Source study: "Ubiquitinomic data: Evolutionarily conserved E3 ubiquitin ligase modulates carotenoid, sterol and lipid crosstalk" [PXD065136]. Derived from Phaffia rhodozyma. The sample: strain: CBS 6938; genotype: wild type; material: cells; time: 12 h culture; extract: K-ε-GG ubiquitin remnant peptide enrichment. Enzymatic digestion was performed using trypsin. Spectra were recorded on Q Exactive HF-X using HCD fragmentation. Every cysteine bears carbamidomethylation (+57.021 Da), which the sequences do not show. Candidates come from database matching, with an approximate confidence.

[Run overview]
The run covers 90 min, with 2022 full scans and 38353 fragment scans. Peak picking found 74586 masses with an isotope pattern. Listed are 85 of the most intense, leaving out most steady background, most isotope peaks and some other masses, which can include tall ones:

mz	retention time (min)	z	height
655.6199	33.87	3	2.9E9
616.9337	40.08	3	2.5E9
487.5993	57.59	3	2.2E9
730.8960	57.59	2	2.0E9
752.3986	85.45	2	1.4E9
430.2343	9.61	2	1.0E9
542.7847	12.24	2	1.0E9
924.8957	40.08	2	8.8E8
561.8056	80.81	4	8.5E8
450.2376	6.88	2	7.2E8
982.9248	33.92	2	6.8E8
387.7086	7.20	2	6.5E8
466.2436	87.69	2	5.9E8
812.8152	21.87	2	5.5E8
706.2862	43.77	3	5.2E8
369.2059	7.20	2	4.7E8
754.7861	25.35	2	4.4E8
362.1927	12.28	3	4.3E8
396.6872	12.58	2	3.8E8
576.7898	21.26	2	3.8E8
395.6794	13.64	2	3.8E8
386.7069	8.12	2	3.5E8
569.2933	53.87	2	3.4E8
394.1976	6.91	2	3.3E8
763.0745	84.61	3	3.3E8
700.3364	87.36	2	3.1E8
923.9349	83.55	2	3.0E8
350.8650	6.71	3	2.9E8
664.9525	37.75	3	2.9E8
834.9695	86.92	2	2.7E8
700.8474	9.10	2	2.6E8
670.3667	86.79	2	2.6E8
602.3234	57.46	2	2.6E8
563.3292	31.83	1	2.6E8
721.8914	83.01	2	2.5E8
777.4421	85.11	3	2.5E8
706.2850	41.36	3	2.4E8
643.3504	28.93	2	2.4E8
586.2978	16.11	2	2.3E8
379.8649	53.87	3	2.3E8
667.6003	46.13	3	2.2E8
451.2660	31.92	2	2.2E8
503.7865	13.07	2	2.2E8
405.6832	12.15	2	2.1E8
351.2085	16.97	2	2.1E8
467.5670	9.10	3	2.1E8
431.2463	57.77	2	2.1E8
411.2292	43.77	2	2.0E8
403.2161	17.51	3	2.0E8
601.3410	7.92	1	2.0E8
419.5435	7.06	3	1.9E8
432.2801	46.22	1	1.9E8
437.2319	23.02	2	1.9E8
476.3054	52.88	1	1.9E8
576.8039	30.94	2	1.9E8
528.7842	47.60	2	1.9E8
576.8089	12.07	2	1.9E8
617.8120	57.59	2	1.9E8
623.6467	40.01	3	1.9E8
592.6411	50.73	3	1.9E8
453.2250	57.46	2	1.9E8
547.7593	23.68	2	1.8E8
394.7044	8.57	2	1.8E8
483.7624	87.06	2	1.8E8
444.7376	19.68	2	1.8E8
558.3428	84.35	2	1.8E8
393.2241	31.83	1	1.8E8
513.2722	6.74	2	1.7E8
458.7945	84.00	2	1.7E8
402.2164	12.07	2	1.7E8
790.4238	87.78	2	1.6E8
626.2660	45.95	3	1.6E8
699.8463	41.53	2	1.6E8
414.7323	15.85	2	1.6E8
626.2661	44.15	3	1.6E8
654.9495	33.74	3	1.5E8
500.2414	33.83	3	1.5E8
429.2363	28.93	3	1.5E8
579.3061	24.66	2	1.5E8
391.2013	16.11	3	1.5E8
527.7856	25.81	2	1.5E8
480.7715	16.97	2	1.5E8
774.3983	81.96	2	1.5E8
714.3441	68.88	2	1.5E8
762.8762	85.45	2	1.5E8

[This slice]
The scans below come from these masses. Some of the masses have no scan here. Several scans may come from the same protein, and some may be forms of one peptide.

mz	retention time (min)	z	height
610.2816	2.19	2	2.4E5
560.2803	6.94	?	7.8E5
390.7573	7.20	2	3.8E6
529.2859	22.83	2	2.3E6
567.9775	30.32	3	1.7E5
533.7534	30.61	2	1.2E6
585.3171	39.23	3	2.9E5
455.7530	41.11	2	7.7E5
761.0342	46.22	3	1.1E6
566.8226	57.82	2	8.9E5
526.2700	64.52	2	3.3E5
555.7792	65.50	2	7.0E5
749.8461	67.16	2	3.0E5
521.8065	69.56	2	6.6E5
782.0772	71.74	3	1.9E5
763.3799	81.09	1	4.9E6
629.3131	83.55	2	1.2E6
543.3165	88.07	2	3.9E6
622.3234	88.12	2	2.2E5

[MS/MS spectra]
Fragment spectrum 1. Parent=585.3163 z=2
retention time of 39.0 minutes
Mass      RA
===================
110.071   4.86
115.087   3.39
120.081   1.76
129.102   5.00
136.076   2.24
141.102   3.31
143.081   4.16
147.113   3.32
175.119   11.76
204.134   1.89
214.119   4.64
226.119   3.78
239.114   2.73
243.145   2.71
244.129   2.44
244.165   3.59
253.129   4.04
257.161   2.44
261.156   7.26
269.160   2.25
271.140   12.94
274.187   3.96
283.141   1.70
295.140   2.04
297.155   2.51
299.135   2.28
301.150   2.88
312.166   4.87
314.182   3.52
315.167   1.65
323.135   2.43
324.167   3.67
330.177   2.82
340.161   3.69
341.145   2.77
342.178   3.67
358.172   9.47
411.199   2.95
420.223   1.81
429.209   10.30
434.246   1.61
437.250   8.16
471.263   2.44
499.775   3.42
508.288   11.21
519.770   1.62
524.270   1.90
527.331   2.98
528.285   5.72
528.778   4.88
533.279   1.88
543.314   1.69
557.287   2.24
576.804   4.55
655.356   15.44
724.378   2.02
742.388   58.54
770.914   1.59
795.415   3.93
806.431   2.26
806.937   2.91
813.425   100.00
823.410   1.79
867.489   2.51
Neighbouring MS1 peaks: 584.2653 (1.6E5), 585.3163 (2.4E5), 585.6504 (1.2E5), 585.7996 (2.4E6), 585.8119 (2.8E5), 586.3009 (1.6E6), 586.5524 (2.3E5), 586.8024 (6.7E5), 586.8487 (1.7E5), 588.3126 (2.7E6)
Labelled peaks: none made
Peptide matches: unidentified

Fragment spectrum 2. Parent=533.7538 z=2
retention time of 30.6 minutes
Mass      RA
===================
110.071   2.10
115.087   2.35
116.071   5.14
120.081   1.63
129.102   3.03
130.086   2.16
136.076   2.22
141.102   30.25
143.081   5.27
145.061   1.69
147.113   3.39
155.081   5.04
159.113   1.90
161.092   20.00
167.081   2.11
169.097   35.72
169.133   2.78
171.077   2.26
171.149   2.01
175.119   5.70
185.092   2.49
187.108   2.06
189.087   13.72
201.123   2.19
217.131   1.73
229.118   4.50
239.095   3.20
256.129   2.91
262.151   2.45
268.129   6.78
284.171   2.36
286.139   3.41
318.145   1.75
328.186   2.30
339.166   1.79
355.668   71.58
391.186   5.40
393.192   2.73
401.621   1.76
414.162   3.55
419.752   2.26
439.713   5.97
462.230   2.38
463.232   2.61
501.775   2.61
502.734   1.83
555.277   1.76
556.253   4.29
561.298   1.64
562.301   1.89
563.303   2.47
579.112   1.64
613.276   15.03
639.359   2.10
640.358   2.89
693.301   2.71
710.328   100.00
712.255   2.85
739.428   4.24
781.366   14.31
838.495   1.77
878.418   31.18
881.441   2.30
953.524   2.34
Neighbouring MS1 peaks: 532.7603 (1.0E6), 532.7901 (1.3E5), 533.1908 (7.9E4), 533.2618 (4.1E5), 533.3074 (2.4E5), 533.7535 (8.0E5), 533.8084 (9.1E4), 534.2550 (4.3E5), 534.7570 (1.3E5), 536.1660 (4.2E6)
Labelled peaks: 175.119 [y1 +R], 393.192 [y3 +SM], 556.253 [y4 +Y], 613.276 [y5 +G], 710.328 [y6 +P], 355.668 [y6²⁺], 781.366 [y7 +A], 391.186 [y7²⁺], 878.418 [y8 +P], 439.713 [y8²⁺], 189.087 [b2 +TS], 286.139 [b3 +P], 693.301 [y6-NH3], 171.077 [b2-H2O], 268.129 [b3-H2O], 339.166 [b4-H2O], 161.092 [a2], 141.102 [PA-CO internal], 155.081 [PG internal], 167.081 [SP-H2O internal], 169.097 [PA internal], 185.092 [SP internal], 256.129 [SPA internal], 318.145 [PGY internal], 136.076 [immonium Y]
Peptide matches:
1. TSPAPGYSMR - 98%
Source protein: Non-classical export protein 1 (A0A0F7SNT9, Phaffia rhodozyma)

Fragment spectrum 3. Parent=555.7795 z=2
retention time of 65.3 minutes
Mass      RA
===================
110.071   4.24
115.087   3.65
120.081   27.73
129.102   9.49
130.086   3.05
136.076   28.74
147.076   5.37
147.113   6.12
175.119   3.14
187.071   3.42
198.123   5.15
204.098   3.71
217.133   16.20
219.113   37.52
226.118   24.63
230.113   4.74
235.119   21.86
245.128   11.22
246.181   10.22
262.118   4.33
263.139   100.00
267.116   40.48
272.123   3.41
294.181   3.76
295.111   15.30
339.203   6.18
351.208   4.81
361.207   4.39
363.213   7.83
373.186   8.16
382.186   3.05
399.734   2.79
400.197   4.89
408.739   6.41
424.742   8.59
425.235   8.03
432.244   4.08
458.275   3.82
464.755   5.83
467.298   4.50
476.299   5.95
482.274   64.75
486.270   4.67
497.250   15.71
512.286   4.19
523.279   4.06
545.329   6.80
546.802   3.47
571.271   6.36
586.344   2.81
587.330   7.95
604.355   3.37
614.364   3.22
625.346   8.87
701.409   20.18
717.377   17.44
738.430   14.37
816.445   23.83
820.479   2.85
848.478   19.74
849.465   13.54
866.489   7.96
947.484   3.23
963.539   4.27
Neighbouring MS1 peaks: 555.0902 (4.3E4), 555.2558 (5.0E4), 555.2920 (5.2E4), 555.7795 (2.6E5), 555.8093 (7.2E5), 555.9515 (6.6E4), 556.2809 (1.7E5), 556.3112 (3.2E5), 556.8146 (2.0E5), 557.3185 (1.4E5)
Labelled peaks: 147.113 [y1 +K], 246.181 [y2 +V], 361.207 [y3 +D], 432.244 [y4 +A], 545.329 [y5 +I], 717.377 [y7 +GD], 816.445 [y8 +V], 947.484 [y9 +M], 295.111 [b2 +YM], 129.102 [y1-H2O], 130.086 [y1-NH3], 267.116 [a2], 272.123 [VGD internal], 136.076 [immonium Y]
Peptide matches:
1. YMVGDIADVK - 99%
Source protein: ATP synthase subunit beta (A0A0F7ST58, Phaffia rhodozyma)

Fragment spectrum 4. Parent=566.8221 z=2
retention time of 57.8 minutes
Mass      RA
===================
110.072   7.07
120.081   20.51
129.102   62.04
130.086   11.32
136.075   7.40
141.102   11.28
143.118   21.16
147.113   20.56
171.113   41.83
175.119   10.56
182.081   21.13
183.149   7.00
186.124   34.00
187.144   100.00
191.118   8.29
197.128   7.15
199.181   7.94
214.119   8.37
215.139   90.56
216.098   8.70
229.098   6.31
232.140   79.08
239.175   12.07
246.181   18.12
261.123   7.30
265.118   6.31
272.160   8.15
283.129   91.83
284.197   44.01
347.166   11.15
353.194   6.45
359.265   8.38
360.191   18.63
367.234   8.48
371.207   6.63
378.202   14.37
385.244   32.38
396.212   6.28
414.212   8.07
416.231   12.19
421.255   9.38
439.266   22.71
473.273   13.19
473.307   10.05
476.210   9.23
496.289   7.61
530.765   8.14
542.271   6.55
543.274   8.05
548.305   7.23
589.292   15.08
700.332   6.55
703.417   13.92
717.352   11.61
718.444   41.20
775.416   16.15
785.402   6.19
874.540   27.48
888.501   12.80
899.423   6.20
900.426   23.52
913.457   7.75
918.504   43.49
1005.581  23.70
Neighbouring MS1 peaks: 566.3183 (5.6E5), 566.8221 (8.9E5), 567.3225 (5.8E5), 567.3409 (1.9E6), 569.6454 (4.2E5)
Labelled peaks: 147.113 [y1 +K], 246.181 [y2 +V], 473.307 [y4 +VQ], 703.417 [y6 +MV], 918.504 [y8 +SQ], 215.139 [b2 +TI], 129.102 [y1-H2O], 130.086 [y1-NH3], 197.128 [b2-H2O], 187.144 [a2]
Peptide matches:
1. TISQMVVQVK - 99%
Source protein: Uncharacterized conserved protein (A0A0F7SGY8, Phaffia rhodozyma)
Probable co-eluting peptide: KMGVPYVIVK/2 at m/z 567.34, with 359.265 [y3], 416.231 [b4], 718.444 [y6], 775.416 [b7], 874.540 [y8], 888.501 [b8], 1005.581 [y9]

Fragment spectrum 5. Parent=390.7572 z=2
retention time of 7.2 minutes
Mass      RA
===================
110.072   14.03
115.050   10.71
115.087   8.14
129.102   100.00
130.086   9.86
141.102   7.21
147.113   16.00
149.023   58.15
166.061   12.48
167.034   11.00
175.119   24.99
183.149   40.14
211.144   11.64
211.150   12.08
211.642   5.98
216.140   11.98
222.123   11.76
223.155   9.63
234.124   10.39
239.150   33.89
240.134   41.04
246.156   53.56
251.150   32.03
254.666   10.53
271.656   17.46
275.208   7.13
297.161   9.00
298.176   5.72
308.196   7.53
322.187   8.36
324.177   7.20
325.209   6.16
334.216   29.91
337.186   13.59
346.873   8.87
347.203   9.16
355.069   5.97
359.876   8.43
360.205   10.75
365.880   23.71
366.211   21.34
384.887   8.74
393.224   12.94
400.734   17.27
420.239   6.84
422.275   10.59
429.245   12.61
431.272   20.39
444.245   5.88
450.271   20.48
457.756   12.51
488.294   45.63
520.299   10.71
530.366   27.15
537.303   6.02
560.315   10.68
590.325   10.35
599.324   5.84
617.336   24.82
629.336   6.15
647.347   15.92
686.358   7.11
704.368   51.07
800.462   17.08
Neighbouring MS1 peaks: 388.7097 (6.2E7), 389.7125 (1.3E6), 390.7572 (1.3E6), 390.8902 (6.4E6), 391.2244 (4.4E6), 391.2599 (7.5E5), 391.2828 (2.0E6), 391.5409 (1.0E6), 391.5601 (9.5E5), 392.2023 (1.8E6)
Labelled peaks: 147.113 [y1 +K], 275.208 [y2 +K], 530.366 [y5 +AAL], 334.216 [y6²⁺ +H], 251.150 [b2 +LH], 322.187 [b3 +A], 393.224 [b4 +A], 129.102 [y1-H2O], 130.086 [y1-NH3], 488.294 [b5-H2O], 223.155 [a2], 110.072 [immonium H]
Peptide matches:
1. LHAALKK - 99%
Source protein: Nascent polypeptide-associated complex subunit beta (A0A0F7SP57, Phaffia rhodozyma)

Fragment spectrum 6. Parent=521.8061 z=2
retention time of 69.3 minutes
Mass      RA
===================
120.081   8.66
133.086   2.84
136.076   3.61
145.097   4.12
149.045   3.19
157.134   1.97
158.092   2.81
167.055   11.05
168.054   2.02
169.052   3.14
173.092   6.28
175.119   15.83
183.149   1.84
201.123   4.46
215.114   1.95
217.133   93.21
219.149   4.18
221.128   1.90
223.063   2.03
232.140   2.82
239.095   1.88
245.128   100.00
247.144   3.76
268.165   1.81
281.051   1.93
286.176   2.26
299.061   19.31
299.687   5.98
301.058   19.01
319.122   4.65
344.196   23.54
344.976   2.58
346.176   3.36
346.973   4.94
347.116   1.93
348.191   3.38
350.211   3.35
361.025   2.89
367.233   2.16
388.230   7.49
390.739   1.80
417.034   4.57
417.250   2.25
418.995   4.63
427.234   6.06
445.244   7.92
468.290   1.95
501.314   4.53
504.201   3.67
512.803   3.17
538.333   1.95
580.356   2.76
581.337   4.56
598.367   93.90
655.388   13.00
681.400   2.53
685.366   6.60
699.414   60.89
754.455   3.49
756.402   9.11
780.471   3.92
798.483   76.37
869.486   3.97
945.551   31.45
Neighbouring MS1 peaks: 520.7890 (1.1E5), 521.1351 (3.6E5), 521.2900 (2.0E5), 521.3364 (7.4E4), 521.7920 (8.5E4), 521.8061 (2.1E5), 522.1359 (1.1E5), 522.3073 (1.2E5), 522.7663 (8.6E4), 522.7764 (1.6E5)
Labelled peaks: none made
Peptide matches: unidentified

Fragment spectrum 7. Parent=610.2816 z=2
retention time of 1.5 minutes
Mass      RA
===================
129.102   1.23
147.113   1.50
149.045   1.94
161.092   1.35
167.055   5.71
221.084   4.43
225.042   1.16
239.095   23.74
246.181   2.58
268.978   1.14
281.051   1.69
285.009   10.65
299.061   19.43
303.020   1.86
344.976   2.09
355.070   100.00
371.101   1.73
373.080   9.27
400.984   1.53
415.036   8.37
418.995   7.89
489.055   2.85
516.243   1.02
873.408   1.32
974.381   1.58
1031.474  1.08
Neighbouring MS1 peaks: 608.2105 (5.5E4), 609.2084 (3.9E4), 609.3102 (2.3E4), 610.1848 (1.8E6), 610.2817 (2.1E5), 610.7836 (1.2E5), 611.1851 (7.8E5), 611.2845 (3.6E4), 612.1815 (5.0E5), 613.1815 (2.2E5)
Labelled peaks: 147.113 [y1 +K], 246.181 [y2 +V], 873.408 [y8], 1031.474 [y10 +SA], 516.243 [y10²⁺], 974.381 [b10], 129.102 [y1-H2O], 161.092 [a2]
Peptide matches:
1. TSSASSHSNDVK - 90%
Source protein: Nascent polypeptide-associated complex subunit beta (A0A0F7SP57, Phaffia rhodozyma)

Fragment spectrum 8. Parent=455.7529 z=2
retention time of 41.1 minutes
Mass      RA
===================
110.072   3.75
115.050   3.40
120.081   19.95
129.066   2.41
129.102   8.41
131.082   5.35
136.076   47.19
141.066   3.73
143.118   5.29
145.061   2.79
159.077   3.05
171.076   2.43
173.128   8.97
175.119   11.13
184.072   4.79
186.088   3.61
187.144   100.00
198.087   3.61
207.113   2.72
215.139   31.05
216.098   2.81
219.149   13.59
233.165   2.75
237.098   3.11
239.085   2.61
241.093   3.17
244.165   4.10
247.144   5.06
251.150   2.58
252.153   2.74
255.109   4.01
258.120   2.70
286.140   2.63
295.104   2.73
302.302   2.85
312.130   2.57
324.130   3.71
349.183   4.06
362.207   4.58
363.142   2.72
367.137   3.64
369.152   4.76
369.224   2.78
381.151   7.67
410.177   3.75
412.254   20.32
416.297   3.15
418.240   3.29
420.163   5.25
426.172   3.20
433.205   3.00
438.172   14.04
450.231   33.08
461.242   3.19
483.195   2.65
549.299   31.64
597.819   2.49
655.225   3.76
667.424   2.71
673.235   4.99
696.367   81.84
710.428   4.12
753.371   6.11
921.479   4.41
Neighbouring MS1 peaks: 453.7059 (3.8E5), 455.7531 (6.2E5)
Labelled peaks: 175.119 [y1 +R], 349.183 [y3 +SS], 450.231 [y4 +T], 549.299 [y5 +V], 696.367 [y6 +F], 215.139 [b2 +TL], 362.207 [b3 +F], 433.205 [y4-NH3], 187.144 [a2], 219.149 [FV-CO internal], 247.144 [FV internal], 120.081 [immonium F]
Peptide matches:
1. TLFVTSSR - 99%
Source protein: Uncharacterized conserved protein (A0A0F7SGY8, Phaffia rhodozyma)

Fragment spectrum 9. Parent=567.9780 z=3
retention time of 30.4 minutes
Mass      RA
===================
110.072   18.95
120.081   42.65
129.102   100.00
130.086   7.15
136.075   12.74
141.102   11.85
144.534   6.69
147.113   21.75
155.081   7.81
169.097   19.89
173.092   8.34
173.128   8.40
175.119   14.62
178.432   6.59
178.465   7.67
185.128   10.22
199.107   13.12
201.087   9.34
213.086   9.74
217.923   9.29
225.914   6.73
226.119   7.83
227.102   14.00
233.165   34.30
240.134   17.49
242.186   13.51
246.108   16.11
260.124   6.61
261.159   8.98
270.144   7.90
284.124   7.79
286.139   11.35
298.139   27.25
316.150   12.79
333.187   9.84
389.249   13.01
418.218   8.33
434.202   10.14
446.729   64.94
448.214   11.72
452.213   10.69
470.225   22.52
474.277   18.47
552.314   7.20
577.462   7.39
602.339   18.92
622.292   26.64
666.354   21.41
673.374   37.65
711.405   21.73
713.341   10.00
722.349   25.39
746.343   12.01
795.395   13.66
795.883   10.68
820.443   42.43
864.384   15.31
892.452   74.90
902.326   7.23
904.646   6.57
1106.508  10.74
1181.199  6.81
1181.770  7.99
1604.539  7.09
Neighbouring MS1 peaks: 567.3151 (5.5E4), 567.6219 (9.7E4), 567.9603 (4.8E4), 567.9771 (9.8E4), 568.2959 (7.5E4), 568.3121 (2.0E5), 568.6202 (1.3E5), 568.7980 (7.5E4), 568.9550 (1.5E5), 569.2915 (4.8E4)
Labelled peaks: 147.113 [y1 +K], 389.249 [y2 +K(gg)], 552.314 [y3 +Y], 666.354 [y4 +N], 795.395 [y5 +E], 892.452 [y6 +P], 446.729 [y6²⁺], 242.186 [b2 +LK], 711.405 [b7], 129.102 [y1-H2O], 130.086 [y1-NH3], 240.134 [PAA internal], 470.225 [PAATE internal], 746.343 [PENYK(gg) internal], 136.075 [immonium Y]
Peptide matches:
1. LKPAATEVPENYK(gg)K - 99%
Source protein: Uncharacterized protein (A0A0F7SGZ5, Phaffia rhodozyma)

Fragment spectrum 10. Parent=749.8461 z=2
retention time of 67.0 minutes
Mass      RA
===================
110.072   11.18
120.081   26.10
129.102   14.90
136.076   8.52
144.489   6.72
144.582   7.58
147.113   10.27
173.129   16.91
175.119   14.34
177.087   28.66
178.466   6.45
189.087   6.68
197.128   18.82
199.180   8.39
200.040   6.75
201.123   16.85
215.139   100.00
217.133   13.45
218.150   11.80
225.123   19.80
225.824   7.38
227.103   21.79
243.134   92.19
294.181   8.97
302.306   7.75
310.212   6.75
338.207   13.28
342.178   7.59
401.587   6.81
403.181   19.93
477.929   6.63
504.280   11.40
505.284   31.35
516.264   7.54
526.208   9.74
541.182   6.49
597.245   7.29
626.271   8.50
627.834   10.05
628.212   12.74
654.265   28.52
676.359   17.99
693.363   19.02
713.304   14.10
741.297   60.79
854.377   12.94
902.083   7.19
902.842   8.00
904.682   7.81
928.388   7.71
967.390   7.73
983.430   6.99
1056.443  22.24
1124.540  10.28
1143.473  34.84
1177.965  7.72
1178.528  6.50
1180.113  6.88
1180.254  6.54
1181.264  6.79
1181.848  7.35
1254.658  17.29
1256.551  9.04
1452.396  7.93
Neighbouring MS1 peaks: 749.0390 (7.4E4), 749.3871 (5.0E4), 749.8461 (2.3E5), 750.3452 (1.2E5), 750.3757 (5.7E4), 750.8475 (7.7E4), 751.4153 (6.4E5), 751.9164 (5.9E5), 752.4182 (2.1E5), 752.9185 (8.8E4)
Labelled peaks: 177.087 [y2 +SA], 403.181 [y4 +PE], 516.264 [y5 +L], 928.388 [y8 +CDH], 1056.443 [y10 +GA], 1143.473 [y11 +S], 1256.551 [y12 +L], 243.134 [b2 +EL], 983.430 [b9], 225.123 [b2-H2O], 338.207 [b3-H2O], 215.139 [a2], 526.208 [CDHL internal], 110.072 [immonium H]
Peptide matches:
1. ELLSGACDHLPESA - 99%
Source protein: ATP synthase subunit beta (A0A0F7ST58, Phaffia rhodozyma)

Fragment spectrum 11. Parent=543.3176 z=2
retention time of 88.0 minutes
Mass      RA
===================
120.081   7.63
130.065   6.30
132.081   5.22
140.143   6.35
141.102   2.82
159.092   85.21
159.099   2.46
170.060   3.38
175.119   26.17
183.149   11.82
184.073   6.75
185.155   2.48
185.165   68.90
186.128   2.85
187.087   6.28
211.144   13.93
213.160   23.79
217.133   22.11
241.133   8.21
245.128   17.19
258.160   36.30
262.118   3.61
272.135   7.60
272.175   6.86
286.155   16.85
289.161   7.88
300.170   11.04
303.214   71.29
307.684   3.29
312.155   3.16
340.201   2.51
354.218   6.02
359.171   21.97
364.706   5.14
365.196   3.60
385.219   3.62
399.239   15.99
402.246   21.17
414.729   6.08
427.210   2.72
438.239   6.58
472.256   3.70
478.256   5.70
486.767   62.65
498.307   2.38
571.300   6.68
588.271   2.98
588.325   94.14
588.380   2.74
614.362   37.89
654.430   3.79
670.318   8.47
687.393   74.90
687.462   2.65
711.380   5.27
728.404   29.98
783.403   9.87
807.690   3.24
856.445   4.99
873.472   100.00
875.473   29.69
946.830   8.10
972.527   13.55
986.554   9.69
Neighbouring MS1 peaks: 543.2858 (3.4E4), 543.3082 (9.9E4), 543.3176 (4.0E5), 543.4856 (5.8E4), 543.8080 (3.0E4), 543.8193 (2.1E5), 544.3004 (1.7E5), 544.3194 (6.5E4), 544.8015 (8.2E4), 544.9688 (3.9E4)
Labelled peaks: 175.119 [y1 +R], 289.161 [y2 +N], 402.246 [y3 +L], 588.325 [y4 +W], 687.393 [y5 +V], 873.472 [y6 +W], 986.554 [y7 +L], 213.160 [b2 +VL], 399.239 [b3 +W], 498.307 [b4 +V], 272.135 [y2-NH3], 385.219 [y3-NH3], 571.300 [y4-NH3], 286.155 [y4-NH3²⁺], 856.445 [y6-NH3], 185.165 [a2], 272.175 [LW-CO internal], 300.170 [LW internal], 159.092 [immonium W]
Peptide matches:
1. VLWVWLNR - 99%
Source protein: Uncharacterized protein (A0A0F7SGZ5, Phaffia rhodozyma)

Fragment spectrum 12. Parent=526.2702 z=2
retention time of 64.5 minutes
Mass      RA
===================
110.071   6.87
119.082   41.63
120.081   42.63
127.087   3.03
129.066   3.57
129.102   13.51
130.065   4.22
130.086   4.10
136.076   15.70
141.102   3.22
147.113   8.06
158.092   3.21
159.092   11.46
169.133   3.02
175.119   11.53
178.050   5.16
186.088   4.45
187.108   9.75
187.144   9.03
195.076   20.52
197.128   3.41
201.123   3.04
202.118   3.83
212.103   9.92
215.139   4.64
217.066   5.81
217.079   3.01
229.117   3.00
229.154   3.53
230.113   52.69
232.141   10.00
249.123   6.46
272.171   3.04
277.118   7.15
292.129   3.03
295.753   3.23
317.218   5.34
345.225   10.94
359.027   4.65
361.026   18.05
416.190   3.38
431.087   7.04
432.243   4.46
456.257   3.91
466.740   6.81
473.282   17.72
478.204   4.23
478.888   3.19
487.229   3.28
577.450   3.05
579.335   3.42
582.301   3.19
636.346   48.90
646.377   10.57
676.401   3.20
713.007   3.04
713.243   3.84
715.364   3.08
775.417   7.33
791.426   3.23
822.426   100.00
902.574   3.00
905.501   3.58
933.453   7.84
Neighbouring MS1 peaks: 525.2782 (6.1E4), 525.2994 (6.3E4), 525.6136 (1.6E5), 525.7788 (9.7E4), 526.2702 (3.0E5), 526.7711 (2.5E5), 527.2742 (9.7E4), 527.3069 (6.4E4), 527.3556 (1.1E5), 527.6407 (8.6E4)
Labelled peaks: 175.119 [y1 +R], 232.141 [y2 +G], 345.225 [y3 +L], 473.282 [y4 +Q], 636.346 [y5 +Y], 822.426 [y6 +W], 230.113 [b2 +TQ], 416.190 [b3 +W], 158.092 [y1-NH3], 456.257 [y4-NH3], 933.453 [y7-NH3], 212.103 [b2-H2O], 202.118 [a2], 292.129 [YQ internal], 136.076 [immonium Y], 159.092 [immonium W]
Peptide matches:
1. TQWYQLGR - 99%
Source protein: Uncharacterized protein (A0A0F7SGZ5, Phaffia rhodozyma)

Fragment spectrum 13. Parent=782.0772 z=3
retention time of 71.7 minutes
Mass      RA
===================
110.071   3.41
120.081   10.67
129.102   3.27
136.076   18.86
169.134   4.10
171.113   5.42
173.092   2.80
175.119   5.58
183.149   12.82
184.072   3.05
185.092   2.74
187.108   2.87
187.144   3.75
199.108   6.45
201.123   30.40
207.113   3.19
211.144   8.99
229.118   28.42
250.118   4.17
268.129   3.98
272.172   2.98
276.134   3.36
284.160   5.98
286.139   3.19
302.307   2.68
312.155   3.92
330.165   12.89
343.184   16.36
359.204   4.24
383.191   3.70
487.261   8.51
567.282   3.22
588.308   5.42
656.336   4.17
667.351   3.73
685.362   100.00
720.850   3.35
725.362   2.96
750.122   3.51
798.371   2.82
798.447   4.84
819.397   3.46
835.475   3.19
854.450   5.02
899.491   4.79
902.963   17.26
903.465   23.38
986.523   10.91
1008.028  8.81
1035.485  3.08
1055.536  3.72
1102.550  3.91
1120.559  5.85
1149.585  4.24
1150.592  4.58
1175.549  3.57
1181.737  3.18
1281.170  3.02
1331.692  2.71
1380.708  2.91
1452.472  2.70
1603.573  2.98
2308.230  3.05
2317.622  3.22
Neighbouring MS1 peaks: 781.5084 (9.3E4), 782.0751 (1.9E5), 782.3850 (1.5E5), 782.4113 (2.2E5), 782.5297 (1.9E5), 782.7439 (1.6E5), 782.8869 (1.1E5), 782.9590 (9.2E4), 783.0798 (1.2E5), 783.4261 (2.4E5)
Labelled peaks: 175.119 [y1 +R], 272.172 [y2 +P], 359.204 [y3 +S], 487.261 [y5 +GA], 588.308 [y6 +T], 685.362 [y7 +P], 343.184 [y7²⁺], 798.447 [y8 +I], 899.491 [y9 +T], 986.523 [y10 +S], 1149.585 [y11 +Y], 902.963 [y16²⁺], 1008.028 [y18²⁺ +PL], 229.118 [b2 +DL], 330.165 [b3 +T], 207.113 [y4-NH3²⁺], 667.351 [y7-H2O], 312.155 [b3-H2O], 201.123 [a2], 171.113 [TP-CO internal], 183.149 [PL-CO internal], 185.092 [SP internal], 199.108 [TP internal], 211.144 [PL internal], 656.336 [PTTNK(gg) internal], 819.397 [PTTNK(gg)Y internal], 136.076 [immonium Y], 903.465 [y16²⁺ isotope], 1150.592 [y11 isotope]
Peptide matches:
1. DLTPLPTTNK(gg)YSTIPTGASPR - 99%
Source protein: Voltage-gated potassium channel (A0A0F7SYM4, Phaffia rhodozyma)

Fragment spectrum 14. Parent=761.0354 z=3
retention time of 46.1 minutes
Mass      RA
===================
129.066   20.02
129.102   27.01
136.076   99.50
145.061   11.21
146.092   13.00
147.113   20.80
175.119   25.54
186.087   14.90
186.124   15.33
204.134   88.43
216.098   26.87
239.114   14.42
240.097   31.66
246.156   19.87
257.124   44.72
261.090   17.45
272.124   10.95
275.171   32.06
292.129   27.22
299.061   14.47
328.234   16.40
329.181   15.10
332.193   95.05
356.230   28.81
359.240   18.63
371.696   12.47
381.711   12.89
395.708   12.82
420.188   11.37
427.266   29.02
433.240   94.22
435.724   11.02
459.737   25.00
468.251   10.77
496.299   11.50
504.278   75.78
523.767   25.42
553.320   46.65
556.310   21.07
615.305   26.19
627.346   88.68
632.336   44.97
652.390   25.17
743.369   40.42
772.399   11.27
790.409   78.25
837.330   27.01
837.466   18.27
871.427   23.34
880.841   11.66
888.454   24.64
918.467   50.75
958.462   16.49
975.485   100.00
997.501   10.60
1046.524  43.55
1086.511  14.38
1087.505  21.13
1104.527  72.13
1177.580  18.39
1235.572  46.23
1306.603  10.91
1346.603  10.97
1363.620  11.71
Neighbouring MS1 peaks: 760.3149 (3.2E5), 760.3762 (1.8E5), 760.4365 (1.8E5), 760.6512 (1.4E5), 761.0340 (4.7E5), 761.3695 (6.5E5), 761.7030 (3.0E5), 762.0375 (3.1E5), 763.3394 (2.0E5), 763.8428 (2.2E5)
Labelled peaks: 147.113 [y1 +K], 204.134 [y2 +G], 275.171 [y3 +A], 332.193 [y4 +G], 433.240 [y5 +T], 504.278 [y6 +A], 632.336 [y7 +Q], 888.454 [y9 +QQ], 975.485 [y10 +S], 1104.527 [y11 +E], 1235.572 [y12 +M], 1363.620 [y13 +Q], 356.230 [b2 +K(gg)L], 427.266 [b3 +A], 556.310 [b4 +E], 627.346 [b5 +A], 790.409 [b6 +Y], 395.708 [b6²⁺], 918.467 [b7 +Q], 459.737 [b7²⁺], 1046.524 [b8 +Q], 523.767 [b8²⁺], 1306.603 [b10 +ME], 129.102 [y1-H2O], 186.124 [y2-H2O], 615.305 [y7-NH3], 743.369 [y8-NH3], 371.696 [y8-H2O²⁺], 871.427 [y9-NH3], 435.724 [y9-H2O²⁺], 958.462 [y10-NH3], 1086.511 [y11-H2O], 1087.505 [y11-NH3], 1346.603 [y13-NH3], 772.399 [b6-H2O], 328.234 [a2], 129.066 [GA internal], 186.087 [GAG internal], 216.098 [SQ internal], 257.124 [QQ internal], 261.090 [ME internal], 272.124 [AEA internal], 292.129 [YQ internal], 420.188 [YQQ internal], 136.076 [immonium Y]
Peptide matches:
1. K(gg)LAEAYQQMESQQQATGAGK - 99%
Source protein: Nascent polypeptide-associated complex subunit beta (A0A0F7SP57, Phaffia rhodozyma)

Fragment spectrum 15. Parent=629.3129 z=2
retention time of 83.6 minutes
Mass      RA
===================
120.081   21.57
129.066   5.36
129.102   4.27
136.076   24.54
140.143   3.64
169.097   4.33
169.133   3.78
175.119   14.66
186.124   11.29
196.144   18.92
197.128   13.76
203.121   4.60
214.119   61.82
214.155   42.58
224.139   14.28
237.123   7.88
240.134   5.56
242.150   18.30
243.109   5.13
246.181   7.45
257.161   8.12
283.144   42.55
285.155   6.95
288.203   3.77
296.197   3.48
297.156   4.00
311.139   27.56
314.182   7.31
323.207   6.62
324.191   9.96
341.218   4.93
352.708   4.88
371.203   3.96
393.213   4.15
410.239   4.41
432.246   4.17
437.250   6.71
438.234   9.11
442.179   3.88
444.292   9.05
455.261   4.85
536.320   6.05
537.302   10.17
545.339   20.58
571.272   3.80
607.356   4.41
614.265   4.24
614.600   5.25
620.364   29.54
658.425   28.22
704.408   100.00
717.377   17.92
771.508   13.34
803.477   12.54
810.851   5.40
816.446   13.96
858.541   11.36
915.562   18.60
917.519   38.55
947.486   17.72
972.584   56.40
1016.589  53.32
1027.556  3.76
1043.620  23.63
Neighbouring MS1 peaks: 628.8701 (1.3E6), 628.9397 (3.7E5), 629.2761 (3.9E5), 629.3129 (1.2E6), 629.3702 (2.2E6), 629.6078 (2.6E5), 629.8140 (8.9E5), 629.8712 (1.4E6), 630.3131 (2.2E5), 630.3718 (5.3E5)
Compared with scan 3, the neutral mass is about 147.07 Da heavier. The peaks in common include that scan's y2, y4, y7, y8 and y9. Shifted by that mass: scan 3's b2 to 442.179 (b3 here).
Labelled peaks: 246.181 [y2 +VK], 432.246 [y4 +AD], 717.377 [y7 +GDI], 816.446 [y8 +V], 947.486 [y9 +M], 311.139 [b2 +FY], 442.179 [b3 +M], 129.102 [y1-H2O], 283.144 [a2], 120.081 [immonium F], 136.076 [immonium Y]
Peptide matches:
1. FYMVGDIADVK - 90%
Source protein: ATP synthase subunit beta (A0A0F7ST58, Phaffia rhodozyma)

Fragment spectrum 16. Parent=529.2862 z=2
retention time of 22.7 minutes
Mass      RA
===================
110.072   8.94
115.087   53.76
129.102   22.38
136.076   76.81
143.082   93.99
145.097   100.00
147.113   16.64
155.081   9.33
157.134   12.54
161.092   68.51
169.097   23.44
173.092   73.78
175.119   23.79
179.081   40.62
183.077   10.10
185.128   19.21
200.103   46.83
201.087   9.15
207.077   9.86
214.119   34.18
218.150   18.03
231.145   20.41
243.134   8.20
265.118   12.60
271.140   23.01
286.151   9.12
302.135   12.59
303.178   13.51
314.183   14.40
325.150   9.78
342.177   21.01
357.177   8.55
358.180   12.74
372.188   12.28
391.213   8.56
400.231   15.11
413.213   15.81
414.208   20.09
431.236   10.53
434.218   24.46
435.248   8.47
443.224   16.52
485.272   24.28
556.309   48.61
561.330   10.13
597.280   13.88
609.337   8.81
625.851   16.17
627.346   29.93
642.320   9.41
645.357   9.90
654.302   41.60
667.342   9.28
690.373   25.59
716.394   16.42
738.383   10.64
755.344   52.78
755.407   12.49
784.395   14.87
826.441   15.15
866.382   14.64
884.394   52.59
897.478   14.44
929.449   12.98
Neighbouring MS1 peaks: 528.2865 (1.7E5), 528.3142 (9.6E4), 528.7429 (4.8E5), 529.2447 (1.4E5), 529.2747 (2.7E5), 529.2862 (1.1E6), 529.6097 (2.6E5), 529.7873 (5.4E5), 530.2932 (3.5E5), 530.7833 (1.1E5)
Labelled peaks: 161.092 [y2 +AA], 645.357 [y5 +K(gg)EL], 716.394 [y6 +A], 143.082 [b2 +AA], 214.119 [b3 +A], 342.177 [b4 +Q], 413.213 [b5 +A], 784.395 [b7 +K(gg)E], 897.478 [b8 +L], 627.346 [y5-H2O], 826.441 [y7-H2O], 325.150 [b4-NH3], 115.087 [a2], 314.183 [a4], 271.140 [AAQ internal], 443.224 [AK(gg)E internal], 485.272 [K(gg)EL internal], 556.309 [AK(gg)EL internal]
Peptide matches:
1. AAAQAK(gg)ELAA - 99%
Source protein: ATP synthase subunit beta (A0A0F7ST58, Phaffia rhodozyma)
Probable co-eluting peptide: TAETGYMQR/2 at m/z 528.74, with 173.092 [b2], 175.119 [y1], 302.135 [b3], 303.178 [y2], 434.218 [y3], 597.280 [y4], 654.302 [y5], 884.394 [y7]

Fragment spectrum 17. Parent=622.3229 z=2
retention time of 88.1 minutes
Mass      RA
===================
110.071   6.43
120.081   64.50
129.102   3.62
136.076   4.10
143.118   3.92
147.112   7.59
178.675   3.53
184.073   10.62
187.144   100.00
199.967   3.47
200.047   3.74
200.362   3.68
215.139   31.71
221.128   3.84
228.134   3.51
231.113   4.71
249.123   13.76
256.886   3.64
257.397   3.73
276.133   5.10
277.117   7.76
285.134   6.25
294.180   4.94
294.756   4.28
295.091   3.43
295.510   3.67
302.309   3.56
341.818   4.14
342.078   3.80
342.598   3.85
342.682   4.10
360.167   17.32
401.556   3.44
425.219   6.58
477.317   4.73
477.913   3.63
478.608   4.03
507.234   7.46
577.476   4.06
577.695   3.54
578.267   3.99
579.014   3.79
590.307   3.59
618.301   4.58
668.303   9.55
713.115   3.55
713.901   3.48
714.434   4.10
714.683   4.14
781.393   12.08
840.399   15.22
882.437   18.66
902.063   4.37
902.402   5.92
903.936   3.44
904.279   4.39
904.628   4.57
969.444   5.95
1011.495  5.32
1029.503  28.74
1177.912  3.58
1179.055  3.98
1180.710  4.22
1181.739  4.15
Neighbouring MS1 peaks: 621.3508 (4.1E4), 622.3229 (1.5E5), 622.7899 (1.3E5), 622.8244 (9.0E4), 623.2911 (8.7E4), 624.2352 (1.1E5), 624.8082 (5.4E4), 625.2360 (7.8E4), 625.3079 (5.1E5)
Labelled peaks: 147.112 [y1 +K], 294.180 [y2 +F], 425.219 [y3 +M], 668.303 [y5 +NE], 781.393 [y6 +L], 882.437 [y7 +T], 1029.503 [y8 +F], 215.139 [b2 +TL], 129.102 [y1-H2O], 1011.495 [y8-H2O], 187.144 [a2], 221.128 [FT-CO internal], 228.134 [LN internal], 231.113 [FT-H2O internal], 249.123 [FT internal], 120.081 [immonium F]
Peptide matches:
1. TLFTLNEMFK - 99%
Source protein: Uncharacterized conserved protein (A0A0F7SGY8, Phaffia rhodozyma)

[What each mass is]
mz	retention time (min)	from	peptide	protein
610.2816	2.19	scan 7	TSSASSHSNDVK	Nascent polypeptide-associated complex subunit beta (A0A0F7SP57)
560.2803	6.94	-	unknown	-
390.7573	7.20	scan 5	LHAALKK	Nascent polypeptide-associated complex subunit beta (A0A0F7SP57)
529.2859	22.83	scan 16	AAAQAK(gg)ELAA	ATP synthase subunit beta (A0A0F7ST58)
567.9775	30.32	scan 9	LKPAATEVPENYK(gg)K	Uncharacterized protein (A0A0F7SGZ5)
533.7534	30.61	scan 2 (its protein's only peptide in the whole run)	TSPAPGYSMR	Non-classical export protein 1 (A0A0F7SNT9) (rests on one peptide)
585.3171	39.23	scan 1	unknown	-
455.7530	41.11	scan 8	TLFVTSSR	Uncharacterized conserved protein (A0A0F7SGY8)
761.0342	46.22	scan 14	K(gg)LAEAYQQMESQQQATGAGK	Nascent polypeptide-associated complex subunit beta (A0A0F7SP57)
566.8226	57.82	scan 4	TISQMVVQVK	Uncharacterized conserved protein (A0A0F7SGY8)
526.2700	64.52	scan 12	TQWYQLGR	Uncharacterized protein (A0A0F7SGZ5)
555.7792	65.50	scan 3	YMVGDIADVK	ATP synthase subunit beta (A0A0F7ST58)
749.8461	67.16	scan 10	ELLSGACDHLPESA	ATP synthase subunit beta (A0A0F7ST58)
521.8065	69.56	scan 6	unknown	-
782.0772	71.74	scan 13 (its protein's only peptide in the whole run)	DLTPLPTTNK(gg)YSTIPTGASPR	Voltage-gated potassium channel (A0A0F7SYM4) (rests on one peptide)
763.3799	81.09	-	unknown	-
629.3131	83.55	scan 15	FYMVGDIADVK	ATP synthase subunit beta (A0A0F7ST58)
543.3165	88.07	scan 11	VLWVWLNR	Uncharacterized protein (A0A0F7SGZ5)
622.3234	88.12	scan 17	TLFTLNEMFK	Uncharacterized conserved protein (A0A0F7SGY8)

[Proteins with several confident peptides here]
- Scans 3, 10, 15 and 16: 4 peptides of ATP synthase subunit beta (A0A0F7ST58, Phaffia rhodozyma). These scans cover residues 503-527 and 530-539 of its 539 residues.
- Scans 4, 8 and 17: 3 peptides of Uncharacterized conserved protein (A0A0F7SGY8, Phaffia rhodozyma). These scans cover residues 303-312, 889-898 and 1907-1914 of its 2068 residues.
- Scans 5, 7 and 14: 3 peptides of Nascent polypeptide-associated complex subunit beta (A0A0F7SP57, Phaffia rhodozyma). These scans cover residues 28-46 and 117-136 of its 169 residues.
- Scans 9, 11 and 12: 3 peptides of Uncharacterized protein (A0A0F7SGZ5, Phaffia rhodozyma). These scans cover residues 15-28, 39-46 and 92-99 of its 400 residues.